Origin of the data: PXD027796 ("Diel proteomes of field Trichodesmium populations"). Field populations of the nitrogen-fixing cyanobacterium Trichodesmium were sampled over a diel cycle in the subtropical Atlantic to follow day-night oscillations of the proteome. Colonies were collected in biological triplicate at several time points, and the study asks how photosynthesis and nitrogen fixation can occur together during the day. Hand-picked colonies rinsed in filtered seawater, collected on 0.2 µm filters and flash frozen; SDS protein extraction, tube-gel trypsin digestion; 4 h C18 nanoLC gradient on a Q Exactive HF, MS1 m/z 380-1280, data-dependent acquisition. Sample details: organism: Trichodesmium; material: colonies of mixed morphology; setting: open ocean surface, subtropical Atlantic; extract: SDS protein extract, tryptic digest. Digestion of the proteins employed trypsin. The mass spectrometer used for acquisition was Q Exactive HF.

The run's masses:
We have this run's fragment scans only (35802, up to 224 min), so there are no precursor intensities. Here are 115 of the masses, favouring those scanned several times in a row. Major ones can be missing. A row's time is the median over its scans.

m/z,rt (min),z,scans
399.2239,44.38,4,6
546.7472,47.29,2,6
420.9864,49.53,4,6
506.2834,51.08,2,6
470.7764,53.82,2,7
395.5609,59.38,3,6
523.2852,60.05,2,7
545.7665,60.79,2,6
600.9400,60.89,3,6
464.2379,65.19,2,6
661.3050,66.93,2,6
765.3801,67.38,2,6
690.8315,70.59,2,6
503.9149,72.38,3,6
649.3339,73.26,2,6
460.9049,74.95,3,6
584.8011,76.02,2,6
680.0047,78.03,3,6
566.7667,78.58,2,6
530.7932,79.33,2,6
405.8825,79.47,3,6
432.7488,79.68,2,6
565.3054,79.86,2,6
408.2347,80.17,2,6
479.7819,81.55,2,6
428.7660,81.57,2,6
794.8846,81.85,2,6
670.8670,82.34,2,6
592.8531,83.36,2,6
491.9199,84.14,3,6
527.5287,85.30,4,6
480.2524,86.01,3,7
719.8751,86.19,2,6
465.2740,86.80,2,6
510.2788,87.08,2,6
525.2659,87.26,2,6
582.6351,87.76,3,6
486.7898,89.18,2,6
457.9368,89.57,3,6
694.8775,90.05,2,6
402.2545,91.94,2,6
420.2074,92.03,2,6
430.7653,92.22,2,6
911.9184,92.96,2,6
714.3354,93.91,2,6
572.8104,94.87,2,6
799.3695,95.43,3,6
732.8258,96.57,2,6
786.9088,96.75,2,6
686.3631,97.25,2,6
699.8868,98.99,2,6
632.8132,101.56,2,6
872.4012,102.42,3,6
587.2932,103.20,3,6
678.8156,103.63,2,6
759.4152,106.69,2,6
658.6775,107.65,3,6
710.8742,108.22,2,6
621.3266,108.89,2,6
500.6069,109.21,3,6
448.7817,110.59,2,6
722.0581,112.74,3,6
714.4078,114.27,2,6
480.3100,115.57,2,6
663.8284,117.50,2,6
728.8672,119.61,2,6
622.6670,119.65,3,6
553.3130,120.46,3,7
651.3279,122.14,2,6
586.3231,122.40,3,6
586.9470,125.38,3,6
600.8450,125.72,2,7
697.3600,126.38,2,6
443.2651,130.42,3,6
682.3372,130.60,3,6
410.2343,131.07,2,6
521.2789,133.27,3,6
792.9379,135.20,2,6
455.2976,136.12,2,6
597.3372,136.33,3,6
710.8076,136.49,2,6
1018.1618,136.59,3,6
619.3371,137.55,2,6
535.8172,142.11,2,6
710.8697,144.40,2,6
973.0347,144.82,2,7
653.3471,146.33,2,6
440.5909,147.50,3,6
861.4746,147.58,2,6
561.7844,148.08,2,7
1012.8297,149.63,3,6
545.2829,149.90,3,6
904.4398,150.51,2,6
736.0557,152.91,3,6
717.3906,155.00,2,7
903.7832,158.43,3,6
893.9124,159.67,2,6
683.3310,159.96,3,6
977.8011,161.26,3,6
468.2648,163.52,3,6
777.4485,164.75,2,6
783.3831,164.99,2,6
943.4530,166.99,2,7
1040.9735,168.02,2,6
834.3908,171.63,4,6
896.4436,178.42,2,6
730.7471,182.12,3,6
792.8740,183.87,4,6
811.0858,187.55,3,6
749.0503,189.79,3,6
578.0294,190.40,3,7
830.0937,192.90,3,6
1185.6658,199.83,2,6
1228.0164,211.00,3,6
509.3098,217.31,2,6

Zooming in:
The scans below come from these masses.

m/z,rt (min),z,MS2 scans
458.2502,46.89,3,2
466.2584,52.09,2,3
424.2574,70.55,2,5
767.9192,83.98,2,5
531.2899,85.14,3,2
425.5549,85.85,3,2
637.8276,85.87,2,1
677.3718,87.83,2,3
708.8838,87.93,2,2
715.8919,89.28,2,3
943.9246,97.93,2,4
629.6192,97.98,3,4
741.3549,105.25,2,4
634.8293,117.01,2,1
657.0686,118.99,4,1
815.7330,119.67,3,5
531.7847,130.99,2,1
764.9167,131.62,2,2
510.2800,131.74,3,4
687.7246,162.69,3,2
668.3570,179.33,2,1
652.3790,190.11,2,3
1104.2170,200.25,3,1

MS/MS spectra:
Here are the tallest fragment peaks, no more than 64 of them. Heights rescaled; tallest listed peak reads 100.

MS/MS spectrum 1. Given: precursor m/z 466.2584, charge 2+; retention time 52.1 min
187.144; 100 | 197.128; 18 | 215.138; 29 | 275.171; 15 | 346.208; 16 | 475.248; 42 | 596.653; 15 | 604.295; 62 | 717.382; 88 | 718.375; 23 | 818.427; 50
First choice: ITIEEAQK
Certainty: confident
Competing matches: -
Assigned peaks: 187.14 -> a2, 197.13 -> b2-H2O, 215.14 -> b2, 275.17 -> y2, 346.21 -> y3, 475.25 -> y4, 604.30 -> y5, 717.38 -> y6, 818.43 -> y7

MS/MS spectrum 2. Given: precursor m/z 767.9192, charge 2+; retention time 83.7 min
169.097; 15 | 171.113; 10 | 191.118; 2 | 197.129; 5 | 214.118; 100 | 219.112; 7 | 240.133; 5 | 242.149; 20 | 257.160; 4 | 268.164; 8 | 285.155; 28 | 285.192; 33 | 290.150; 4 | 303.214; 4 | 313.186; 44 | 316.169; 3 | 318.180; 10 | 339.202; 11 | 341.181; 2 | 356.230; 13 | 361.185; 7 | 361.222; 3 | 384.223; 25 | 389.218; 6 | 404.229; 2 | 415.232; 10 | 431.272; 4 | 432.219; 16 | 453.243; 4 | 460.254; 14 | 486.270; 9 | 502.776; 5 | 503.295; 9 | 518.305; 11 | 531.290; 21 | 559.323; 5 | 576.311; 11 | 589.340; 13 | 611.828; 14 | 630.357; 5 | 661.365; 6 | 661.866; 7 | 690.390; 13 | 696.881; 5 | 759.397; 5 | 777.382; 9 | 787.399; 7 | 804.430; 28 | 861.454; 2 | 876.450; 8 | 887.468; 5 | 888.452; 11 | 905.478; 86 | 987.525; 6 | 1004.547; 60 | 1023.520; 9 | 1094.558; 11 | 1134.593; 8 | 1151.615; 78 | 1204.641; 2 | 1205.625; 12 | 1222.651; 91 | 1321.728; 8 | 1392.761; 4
First choice: AAAVAFVTNTASQRK
Certainty: confident
Competing matches: -
Assigned peaks: 171.11 -> int. AV, 191.12 -> int. AF-CO, 214.12 -> b3, 219.11 -> int. AF, 242.15 -> int. AAV, 285.19 -> a4, 303.21 -> y2, 313.19 -> b4, 318.18 -> int. VAF, 356.23 -> a5, 384.22 -> b5, 389.22 -> int. AVAF, 431.27 -> y3, 453.24 -> y8++, 502.78 -> y9++, 503.30 -> a6, 518.31 -> y4, 531.29 -> b6, 576.31 -> y10++, 589.34 -> y5, 611.83 -> y11++, 630.36 -> b7, 661.37 -> y12++, 661.87 -> y12++ isotope, 690.39 -> y6, 696.88 -> y13++, 787.40 -> y7-NH3, 804.43 -> y7, 887.47 -> y8-H2O, 888.45 -> y8-NH3, 905.48 -> y8, 987.53 -> y9-NH3, 1004.55 -> y9, 1134.59 -> y10-NH3, 1151.62 -> y10, 1204.64 -> y11-H2O, 1205.63 -> y11-NH3, 1222.65 -> y11, 1321.73 -> y12, 1392.76 -> y13

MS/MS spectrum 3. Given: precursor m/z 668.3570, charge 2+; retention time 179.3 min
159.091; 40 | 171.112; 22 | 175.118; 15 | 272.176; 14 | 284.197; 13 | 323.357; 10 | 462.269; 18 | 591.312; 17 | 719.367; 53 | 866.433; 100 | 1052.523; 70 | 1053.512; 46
First choice: GILWFQESSLR
Certainty: confident
Competing matches: -
Assigned peaks: 159.09 -> imm W, 171.11 -> b2, 175.12 -> y1, 284.20 -> b3, 462.27 -> y4, 591.31 -> y5, 719.37 -> y6, 866.43 -> y7, 1052.52 -> y8

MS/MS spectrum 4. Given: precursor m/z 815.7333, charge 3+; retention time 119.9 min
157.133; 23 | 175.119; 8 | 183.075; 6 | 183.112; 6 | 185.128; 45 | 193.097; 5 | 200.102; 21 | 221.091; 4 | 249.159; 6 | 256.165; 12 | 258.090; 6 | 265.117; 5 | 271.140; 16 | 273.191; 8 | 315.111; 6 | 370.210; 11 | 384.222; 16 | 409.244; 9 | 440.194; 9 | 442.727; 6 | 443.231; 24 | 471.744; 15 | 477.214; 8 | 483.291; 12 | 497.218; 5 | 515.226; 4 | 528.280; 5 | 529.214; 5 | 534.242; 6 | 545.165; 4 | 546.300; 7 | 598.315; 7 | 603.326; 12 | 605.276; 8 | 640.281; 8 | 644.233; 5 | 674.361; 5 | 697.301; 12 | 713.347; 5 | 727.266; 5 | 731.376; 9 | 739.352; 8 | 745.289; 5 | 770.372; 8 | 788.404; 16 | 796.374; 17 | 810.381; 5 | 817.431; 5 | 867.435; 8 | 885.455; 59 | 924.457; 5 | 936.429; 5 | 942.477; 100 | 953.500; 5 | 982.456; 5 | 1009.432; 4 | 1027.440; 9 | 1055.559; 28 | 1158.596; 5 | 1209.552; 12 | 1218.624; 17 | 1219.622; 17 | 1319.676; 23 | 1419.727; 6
First choice: IAAQVDDGPC(+57.02)VTYIGPGGAGHYVK
Certainty: confident
Competing matches: -
Assigned peaks: 157.13 -> a2, 185.13 -> b2, 200.10 -> int. AQ, 256.17 -> b3, 258.09 -> int. PC(+57.02), 265.12 -> int. TY, 271.14 -> int. AAQ, 315.11 -> int. GPC(+57.02), 370.21 -> int. AAQV, 384.22 -> b4, 409.24 -> y3, 443.23 -> y9++, 471.74 -> y10++, 483.29 -> b5, 528.28 -> y11++, 546.30 -> y4, 598.32 -> b6, 603.33 -> y5, 674.36 -> y6, 713.35 -> b7, 731.38 -> y7, 770.37 -> b8, 788.40 -> y8, 867.44 -> b9, 885.46 -> y9, 942.48 -> y10, 1009.43 -> b10-H2O, 1027.44 -> b10, 1055.56 -> y11, 1209.55 -> b12-H2O, 1218.62 -> y12, 1219.62 -> y12 isotope, 1319.68 -> y13

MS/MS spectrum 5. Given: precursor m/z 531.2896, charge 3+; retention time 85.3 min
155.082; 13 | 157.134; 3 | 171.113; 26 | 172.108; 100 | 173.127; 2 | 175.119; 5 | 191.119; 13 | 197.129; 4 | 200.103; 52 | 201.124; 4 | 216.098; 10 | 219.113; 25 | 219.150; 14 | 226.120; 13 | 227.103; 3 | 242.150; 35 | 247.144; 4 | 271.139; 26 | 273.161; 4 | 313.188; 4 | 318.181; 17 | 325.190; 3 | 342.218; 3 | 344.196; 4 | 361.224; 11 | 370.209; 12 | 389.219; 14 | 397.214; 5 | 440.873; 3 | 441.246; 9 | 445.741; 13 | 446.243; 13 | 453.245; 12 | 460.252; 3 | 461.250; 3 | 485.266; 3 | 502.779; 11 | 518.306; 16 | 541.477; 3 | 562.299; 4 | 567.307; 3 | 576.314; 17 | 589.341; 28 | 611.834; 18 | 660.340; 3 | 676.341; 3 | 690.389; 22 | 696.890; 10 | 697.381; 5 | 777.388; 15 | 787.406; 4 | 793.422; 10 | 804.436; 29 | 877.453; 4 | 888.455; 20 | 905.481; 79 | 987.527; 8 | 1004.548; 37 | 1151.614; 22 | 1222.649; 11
Compared with scan 2, the neutral mass is about 57.02 Da heavier. Shared peaks include that scan's y8++, y9, y9++, y10, y10++, y11, y11++ and y13++. Moved by the same mass: scan 2's b3 to 271.14, b4 to 370.21, b5 to 441.25.
First choice: (+57.02)-AAAVAFVTNTASQRK
Certainty: leaning
Competing matches: -
Assigned peaks: 171.11 -> int. AV, 172.11 -> a2, 173.13 -> int. VT-CO, 191.12 -> int. AF-CO, 200.10 -> b2, 201.12 -> int. VT, 216.10 -> int. TN, 219.11 -> int. AF, 219.15 -> int. FV-CO, 242.15 -> int. AAV, 247.14 -> int. FV, 271.14 -> b3, 313.19 -> int. AAVA, 318.18 -> int. VAF, 370.21 -> b4, 389.22 -> int. AVAF, 441.25 -> b5, 453.25 -> y8++, 502.78 -> y9++, 518.31 -> y4, 567.31 -> y10-H2O++, 576.31 -> y10++, 589.34 -> y5, 611.83 -> y11++, 690.39 -> y6, 696.89 -> y13++, 787.41 -> y7-NH3, 804.44 -> y7, 888.46 -> y8-NH3, 905.48 -> y8, 987.53 -> y9-NH3, 1004.55 -> y9, 1151.61 -> y10, 1222.65 -> y11

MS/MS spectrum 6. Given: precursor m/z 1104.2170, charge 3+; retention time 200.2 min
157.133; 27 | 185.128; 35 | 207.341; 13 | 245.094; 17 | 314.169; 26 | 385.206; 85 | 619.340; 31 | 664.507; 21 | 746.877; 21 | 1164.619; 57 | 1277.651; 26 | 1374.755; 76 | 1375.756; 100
First choice: AIEAIMDGFRVM(+15.99)PM(+15.99)AEAAPLGDLFITVTGNK
Certainty: doubtful
Competing matches: AIEAIM(+15.99)DGFRVMPM(+15.99)AEAAPLGDLFITVTGNK - doubtful; AIEAIM(+15.99)DGFRVM(+15.99)PMAEAAPLGDLFITVTGNK - doubtful
Positional isomers that this scan does not fully resolve.
Assigned peaks (top candidate): 157.13 -> a2, 185.13 -> b2, 245.09 -> int. M(+15.99)P, 314.17 -> b3, 385.21 -> b4, 619.34 -> y6, 1164.62 -> y11, 1374.76 -> y13, 1375.76 -> y13 isotope

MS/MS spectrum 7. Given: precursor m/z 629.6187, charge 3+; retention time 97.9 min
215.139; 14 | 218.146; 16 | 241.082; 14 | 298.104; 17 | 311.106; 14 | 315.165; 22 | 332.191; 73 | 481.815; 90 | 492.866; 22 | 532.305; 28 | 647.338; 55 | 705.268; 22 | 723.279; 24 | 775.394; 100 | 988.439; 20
First choice: M(+15.99)YNGGTTLEEAGDSINAK
Certainty: fairly confident
Competing matches: -
Assigned peaks: 215.14 -> int. TL, 218.15 -> y2, 311.11 -> b2, 315.17 -> y3-NH3, 332.19 -> y3, 532.31 -> y5, 647.34 -> y6, 723.28 -> b7-H2O, 775.39 -> y8

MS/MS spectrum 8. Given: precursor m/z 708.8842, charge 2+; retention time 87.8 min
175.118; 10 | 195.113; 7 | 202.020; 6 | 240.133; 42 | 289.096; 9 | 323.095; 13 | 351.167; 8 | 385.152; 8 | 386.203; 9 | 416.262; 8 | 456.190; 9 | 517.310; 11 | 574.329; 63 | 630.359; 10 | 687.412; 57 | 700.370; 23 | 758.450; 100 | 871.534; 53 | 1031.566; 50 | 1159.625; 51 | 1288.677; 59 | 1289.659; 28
First choice: KEQC(+57.02)LALGTQLR
Certainty: confident
Competing matches: -
Assigned peaks: 175.12 -> y1, 240.13 -> b2-H2O, 289.10 -> int. QC(+57.02), 386.20 -> b3, 416.26 -> y3, 517.31 -> y4, 574.33 -> y5, 687.41 -> y6, 700.37 -> precursor-NH3++, 758.45 -> y7, 871.53 -> y8, 1031.57 -> y9, 1159.63 -> y10, 1288.68 -> y11

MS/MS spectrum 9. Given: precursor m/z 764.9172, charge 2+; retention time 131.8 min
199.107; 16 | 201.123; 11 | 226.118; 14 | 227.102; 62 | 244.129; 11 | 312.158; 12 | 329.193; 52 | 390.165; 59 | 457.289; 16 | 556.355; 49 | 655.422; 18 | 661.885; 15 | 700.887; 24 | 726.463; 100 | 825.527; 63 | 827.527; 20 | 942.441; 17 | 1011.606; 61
First choice: GAPEYWVAVVKPGR
Certainty: confident
Competing matches: -
Assigned peaks: 199.11 -> int. PE-CO, 226.12 -> b3, 227.10 -> int. PE, 329.19 -> y3, 390.17 -> int. PEY, 457.29 -> y4, 556.36 -> y5, 655.42 -> y6, 700.89 -> y12++, 726.46 -> y7, 825.53 -> y8, 1011.61 -> y9

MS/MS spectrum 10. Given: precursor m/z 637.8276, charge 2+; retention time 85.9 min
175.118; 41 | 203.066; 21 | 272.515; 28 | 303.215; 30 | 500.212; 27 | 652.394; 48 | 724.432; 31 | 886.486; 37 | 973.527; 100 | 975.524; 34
First choice: DSVSYAAAVVHR
Certainty: fairly confident
Competing matches: -
Assigned peaks: 175.12 -> y1, 203.07 -> b2, 652.39 -> y6, 886.49 -> y8, 973.53 -> y9

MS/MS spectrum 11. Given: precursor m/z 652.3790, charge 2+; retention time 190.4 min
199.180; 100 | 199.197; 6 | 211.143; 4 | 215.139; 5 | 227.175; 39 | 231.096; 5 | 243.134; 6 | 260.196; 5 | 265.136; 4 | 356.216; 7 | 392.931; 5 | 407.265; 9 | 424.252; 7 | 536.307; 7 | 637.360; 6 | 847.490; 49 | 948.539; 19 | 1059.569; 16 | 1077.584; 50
First choice: IIETPLTEFLK
Certainty: confident
Competing matches: -
Assigned peaks: 199.18 -> a2, 211.14 -> int. PL, 215.14 -> int. LT, 227.18 -> b2, 231.10 -> int. ET, 243.13 -> int. IE, 260.20 -> y2, 356.22 -> b3, 407.27 -> y3, 424.25 -> y7++, 536.31 -> y4, 637.36 -> y5, 847.49 -> y7, 948.54 -> y8, 1059.57 -> y9-H2O, 1077.58 -> y9

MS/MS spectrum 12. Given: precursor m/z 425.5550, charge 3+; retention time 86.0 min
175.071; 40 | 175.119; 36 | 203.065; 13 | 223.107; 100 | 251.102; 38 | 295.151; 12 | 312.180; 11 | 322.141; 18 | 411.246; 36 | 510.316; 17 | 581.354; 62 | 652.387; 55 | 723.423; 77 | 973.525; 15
Same neutral mass as scan 10, at another charge and at about the same time. The peaks in common include scan 10's b2, y1, y6 and y9.
First choice: DSVSYAAAVVHR
Certainty: confident
Competing matches: -
Assigned peaks: 175.07 -> a2, 175.12 -> y1, 203.07 -> b2, 223.11 -> int. SY-CO, 251.10 -> int. SY, 295.15 -> y2-NH3, 312.18 -> y2, 322.14 -> int. SYA, 411.25 -> y3, 510.32 -> y4, 581.35 -> y5, 652.39 -> y6, 723.42 -> y7, 973.53 -> y9

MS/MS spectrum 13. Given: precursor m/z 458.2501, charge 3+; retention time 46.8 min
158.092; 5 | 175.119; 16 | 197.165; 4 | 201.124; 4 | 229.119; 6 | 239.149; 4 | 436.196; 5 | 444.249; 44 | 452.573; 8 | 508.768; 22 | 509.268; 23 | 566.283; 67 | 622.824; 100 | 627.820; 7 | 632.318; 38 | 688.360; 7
First choice: KLDEVRPVSC(+71.04)R
Certainty: leaning
Competing matches: -
Assigned peaks: 158.09 -> y1-NH3, 175.12 -> y1, 201.12 -> int. LD-CO, 229.12 -> int. LD, 436.20 -> y3, 444.25 -> y7++, 452.57 -> precursor-NH3+++, 508.77 -> y8++, 509.27 -> y8++ isotope, 566.28 -> y9++, 622.82 -> y10++, 632.32 -> y5

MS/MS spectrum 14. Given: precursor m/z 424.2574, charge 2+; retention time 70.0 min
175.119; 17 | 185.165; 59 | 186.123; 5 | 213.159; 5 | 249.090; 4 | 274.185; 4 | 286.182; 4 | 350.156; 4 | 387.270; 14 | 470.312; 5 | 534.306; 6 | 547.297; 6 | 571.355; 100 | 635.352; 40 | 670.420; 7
First choice: LVTM(+15.99)IVR
Certainty: confident
Competing matches: -
Assigned peaks: 175.12 -> y1, 185.17 -> a2, 213.16 -> b2, 249.09 -> int. TM(+15.99), 274.19 -> y2, 387.27 -> y3, 534.31 -> y4, 571.36 -> y5-CH4SO, 635.35 -> y5, 670.42 -> y6-CH4SO

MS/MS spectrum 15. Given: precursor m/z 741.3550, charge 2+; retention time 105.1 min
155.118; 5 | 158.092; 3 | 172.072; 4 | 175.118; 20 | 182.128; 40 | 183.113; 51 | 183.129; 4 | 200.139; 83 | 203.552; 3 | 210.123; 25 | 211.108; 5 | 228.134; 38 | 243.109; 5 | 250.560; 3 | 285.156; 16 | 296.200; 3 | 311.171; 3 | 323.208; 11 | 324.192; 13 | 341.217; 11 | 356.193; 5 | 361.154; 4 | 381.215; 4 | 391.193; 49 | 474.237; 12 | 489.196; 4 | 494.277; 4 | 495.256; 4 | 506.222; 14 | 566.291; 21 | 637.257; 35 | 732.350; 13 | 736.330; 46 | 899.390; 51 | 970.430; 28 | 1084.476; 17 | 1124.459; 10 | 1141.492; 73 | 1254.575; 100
First choice: QVLGNDYVMASER
Certainty: fairly confident
Competing matches: -
Assigned peaks: 158.09 -> y1-NH3, 172.07 -> int. GN, 175.12 -> y1, 200.14 -> a2, 210.12 -> b2-H2O, 211.11 -> b2-NH3, 228.13 -> b2, 285.16 -> int. LGN, 323.21 -> b3-H2O, 324.19 -> b3-NH3, 341.22 -> b3, 381.22 -> b4-NH3, 391.19 -> y3, 495.26 -> b5-NH3, 732.35 -> precursor-H2O++, 970.43 -> y8, 1084.48 -> y9, 1124.46 -> y10-NH3, 1141.49 -> y10, 1254.58 -> y11

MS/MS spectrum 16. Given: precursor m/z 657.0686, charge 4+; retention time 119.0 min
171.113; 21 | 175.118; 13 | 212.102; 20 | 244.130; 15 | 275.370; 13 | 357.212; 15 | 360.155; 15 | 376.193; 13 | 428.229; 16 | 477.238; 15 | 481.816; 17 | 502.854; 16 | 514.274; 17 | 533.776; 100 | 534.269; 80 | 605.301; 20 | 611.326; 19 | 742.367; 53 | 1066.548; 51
First choice: LGVSPM(+15.99)RPEGQEFDPNLHEAVMR
Certainty: fairly confident
Competing matches: -
Assigned peaks: 171.11 -> b2, 175.12 -> y1, 212.10 -> int. PN, 244.13 -> int. GVS, 357.21 -> b4, 360.16 -> int. FDP, 428.23 -> y7++, 533.78 -> y9++, 605.30 -> y5, 742.37 -> y6, 1066.55 -> y9

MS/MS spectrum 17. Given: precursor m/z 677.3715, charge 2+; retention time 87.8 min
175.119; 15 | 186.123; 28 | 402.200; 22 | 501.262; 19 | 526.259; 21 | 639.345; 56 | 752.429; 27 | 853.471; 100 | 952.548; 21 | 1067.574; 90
First choice: TGKDVTILTYSR
Certainty: confident
Competing matches: -
Assigned peaks: 175.12 -> y1, 186.12 -> int. GK, 402.20 -> b4, 501.26 -> b5, 526.26 -> y4, 639.35 -> y5, 752.43 -> y6, 853.47 -> y7, 952.55 -> y8, 1067.57 -> y9

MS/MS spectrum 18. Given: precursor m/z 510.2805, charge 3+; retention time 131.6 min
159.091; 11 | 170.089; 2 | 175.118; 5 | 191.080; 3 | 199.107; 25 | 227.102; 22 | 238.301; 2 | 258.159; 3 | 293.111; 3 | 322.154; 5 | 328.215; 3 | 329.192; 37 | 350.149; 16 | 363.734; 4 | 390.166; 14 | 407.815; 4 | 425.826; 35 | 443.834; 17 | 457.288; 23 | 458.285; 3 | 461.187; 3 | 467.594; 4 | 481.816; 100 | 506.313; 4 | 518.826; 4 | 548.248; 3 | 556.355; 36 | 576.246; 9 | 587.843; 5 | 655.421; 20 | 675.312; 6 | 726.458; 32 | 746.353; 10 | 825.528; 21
Same neutral mass as scan 9, in a different charge state and at about the same time. The peaks in common include scan 9's y3, y4, y5, y6, y7 and y8.
First choice: GAPEYWVAVVKPGR
Certainty: confident
Competing matches: -
Assigned peaks: 159.09 -> imm W, 175.12 -> y1, 199.11 -> int. PE-CO, 227.10 -> int. PE, 293.11 -> int. EY, 322.15 -> int. YW-CO, 328.22 -> y6++, 329.19 -> y3, 350.15 -> int. YW, 363.73 -> y7++, 390.17 -> int. PEY, 457.29 -> y4, 467.59 -> y12+++, 506.31 -> y9++, 556.36 -> y5, 576.25 -> int. PEYW, 587.84 -> y10++, 655.42 -> y6, 675.31 -> int. PEYWV, 726.46 -> y7, 746.35 -> int. PEYWVA, 825.53 -> y8

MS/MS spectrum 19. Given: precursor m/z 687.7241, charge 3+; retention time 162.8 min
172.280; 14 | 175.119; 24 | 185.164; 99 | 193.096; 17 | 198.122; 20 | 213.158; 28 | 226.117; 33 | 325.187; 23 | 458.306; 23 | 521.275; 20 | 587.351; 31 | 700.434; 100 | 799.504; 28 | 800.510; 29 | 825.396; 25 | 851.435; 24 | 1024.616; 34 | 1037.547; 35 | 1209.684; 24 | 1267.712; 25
First choice: LVFLNAHGGQPQVIEIVAR
Certainty: fairly confident
Competing matches: -
Assigned peaks: 175.12 -> y1, 185.16 -> a2, 198.12 -> int. QP-CO, 213.16 -> b2, 226.12 -> int. QP, 325.19 -> int. PQV, 458.31 -> y4, 587.35 -> b5, 700.43 -> y6, 799.50 -> y7, 800.51 -> y7 isotope, 1024.62 -> y9, 1037.55 -> b10, 1209.68 -> y11

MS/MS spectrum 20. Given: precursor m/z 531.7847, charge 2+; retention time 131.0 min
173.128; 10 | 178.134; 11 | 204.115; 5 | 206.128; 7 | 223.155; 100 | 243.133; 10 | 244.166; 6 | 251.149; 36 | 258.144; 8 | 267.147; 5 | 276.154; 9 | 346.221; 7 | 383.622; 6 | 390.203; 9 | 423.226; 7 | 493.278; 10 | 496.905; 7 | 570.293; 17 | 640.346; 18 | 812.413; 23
First choice: HILEFFEK
Certainty: confident
Competing matches: -
Assigned peaks: 223.16 -> a2, 243.13 -> int. LE, 251.15 -> b2, 258.14 -> y2-H2O, 276.15 -> y2, 346.22 -> b3-H2O, 390.20 -> int. LEF, 423.23 -> y3, 493.28 -> b4, 570.29 -> y4, 640.35 -> b5, 812.41 -> y6

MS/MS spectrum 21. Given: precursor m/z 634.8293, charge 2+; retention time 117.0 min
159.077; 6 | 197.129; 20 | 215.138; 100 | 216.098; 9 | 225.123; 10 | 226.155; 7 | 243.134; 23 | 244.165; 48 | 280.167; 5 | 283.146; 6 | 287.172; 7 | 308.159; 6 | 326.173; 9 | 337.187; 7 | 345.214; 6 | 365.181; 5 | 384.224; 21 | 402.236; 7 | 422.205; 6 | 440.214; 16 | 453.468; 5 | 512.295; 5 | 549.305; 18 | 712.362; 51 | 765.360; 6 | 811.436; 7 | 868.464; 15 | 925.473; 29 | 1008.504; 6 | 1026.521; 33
First choice: ELTGGVYFGTPK
Certainty: confident
Competing matches: -
Assigned peaks: 159.08 -> int. TG, 215.14 -> a2, 216.10 -> int. TGG, 225.12 -> b2-H2O, 226.16 -> y2-H2O, 243.13 -> b2, 244.17 -> y2, 326.17 -> b3-H2O, 345.21 -> y3, 384.22 -> y4-H2O, 402.24 -> y4, 440.21 -> b5-H2O, 549.31 -> y5, 712.36 -> y6, 811.44 -> y7, 868.46 -> y8, 925.47 -> y9, 1008.50 -> y10-H2O, 1026.52 -> y10

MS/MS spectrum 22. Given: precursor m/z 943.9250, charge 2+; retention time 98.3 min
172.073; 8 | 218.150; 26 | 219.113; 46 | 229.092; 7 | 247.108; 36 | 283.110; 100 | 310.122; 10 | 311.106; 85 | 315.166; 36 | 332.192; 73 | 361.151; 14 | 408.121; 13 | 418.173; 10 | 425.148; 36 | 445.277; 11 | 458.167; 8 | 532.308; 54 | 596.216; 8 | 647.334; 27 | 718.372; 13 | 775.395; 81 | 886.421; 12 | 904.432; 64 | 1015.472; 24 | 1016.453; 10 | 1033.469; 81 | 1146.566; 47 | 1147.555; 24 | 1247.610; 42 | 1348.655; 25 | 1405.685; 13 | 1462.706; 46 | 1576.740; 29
The same neutral mass as scan 7, in a different charge state and at about the same time. Recurring here: scan 7's b2, y2, y3, y5, y6 and y8.
First choice: M(+15.99)YNGGTTLEEAGDSINAK
Certainty: fairly confident
Competing matches: -
Assigned peaks: 172.07 -> int. NG, 218.15 -> y2, 229.09 -> int. NGG, 247.11 -> b2-CH4SO, 283.11 -> a2, 311.11 -> b2, 315.17 -> y3-NH3, 332.19 -> y3, 361.15 -> b3-CH4SO, 408.12 -> b3-NH3, 418.17 -> b4-CH4SO, 425.15 -> b3, 445.28 -> y4, 532.31 -> y5, 647.33 -> y6, 775.40 -> y8, 886.42 -> y9-H2O, 904.43 -> y9, 1015.47 -> y10-H2O, 1016.45 -> y10-NH3, 1033.47 -> y10, 1146.57 -> y11, 1247.61 -> y12, 1348.66 -> y13, 1405.69 -> y14, 1462.71 -> y15, 1576.74 -> y16

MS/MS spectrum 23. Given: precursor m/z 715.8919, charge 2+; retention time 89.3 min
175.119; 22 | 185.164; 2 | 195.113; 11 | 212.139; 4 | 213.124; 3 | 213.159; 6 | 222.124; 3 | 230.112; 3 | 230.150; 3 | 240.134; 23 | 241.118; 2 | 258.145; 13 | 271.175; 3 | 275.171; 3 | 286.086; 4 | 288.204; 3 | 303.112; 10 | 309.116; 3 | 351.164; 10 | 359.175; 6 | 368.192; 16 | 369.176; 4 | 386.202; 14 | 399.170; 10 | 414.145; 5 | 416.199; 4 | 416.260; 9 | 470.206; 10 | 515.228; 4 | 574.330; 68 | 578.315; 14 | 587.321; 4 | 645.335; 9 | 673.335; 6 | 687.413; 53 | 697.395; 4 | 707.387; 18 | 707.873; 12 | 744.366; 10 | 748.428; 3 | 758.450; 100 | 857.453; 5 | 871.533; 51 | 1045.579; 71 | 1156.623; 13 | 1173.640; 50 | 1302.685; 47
Compared with scan 8, the neutral mass is about 14.02 Da heavier. Recurring here: scan 8's b3, y1, y3, y5, y6, y7 and y8. Shifted by that mass: that scan's y9 to 1045.58, y10 to 1173.64, y11 to 1302.69.
First choice: KEQC(+71.04)LALGTQLR
Certainty: fairly confident
Competing matches: -
Assigned peaks: 175.12 -> y1, 230.11 -> int. TQ, 230.15 -> a2, 240.13 -> b2-H2O, 241.12 -> b2-NH3, 258.15 -> b2, 271.18 -> y2-NH3, 288.20 -> y2, 303.11 -> int. QC(+71.04), 359.18 -> int. C(+71.04)LA, 368.19 -> b3-H2O, 369.18 -> b3-NH3, 386.20 -> b3, 416.26 -> y3, 574.33 -> y5, 578.32 -> y10-H2O++, 587.32 -> y10++, 645.34 -> a5, 673.34 -> b5, 687.41 -> y6, 744.37 -> b6, 758.45 -> y7, 857.45 -> b7, 871.53 -> y8, 1045.58 -> y9, 1156.62 -> y10-NH3, 1173.64 -> y10, 1302.69 -> y11

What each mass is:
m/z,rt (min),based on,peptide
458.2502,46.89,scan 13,KLDEVRPVSC(+71.04)R (uncertain)
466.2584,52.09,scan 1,ITIEEAQK
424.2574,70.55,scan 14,LVTM(+15.99)IVR
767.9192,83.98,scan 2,AAAVAFVTNTASQRK
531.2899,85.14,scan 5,(+57.02)-AAAVAFVTNTASQRK (uncertain)
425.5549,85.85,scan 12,DSVSYAAAVVHR
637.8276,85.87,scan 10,DSVSYAAAVVHR
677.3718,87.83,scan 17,TGKDVTILTYSR
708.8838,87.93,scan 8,KEQC(+57.02)LALGTQLR
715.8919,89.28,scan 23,KEQC(+71.04)LALGTQLR
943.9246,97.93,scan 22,M(+15.99)YNGGTTLEEAGDSINAK
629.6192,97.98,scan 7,M(+15.99)YNGGTTLEEAGDSINAK
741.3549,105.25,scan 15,QVLGNDYVMASER
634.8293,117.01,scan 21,ELTGGVYFGTPK
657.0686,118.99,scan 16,LGVSPM(+15.99)RPEGQEFDPNLHEAVMR
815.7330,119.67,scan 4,IAAQVDDGPC(+57.02)VTYIGPGGAGHYVK
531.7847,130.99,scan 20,HILEFFEK
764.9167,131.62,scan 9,GAPEYWVAVVKPGR
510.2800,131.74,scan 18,GAPEYWVAVVKPGR
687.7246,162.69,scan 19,LVFLNAHGGQPQVIEIVAR
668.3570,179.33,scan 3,GILWFQESSLR
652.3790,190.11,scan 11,IIETPLTEFLK
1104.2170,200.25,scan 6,AIEAIMDGFRVM(+15.99)PM(+15.99)AEAAPLGDLFITVTGNK (only a guess)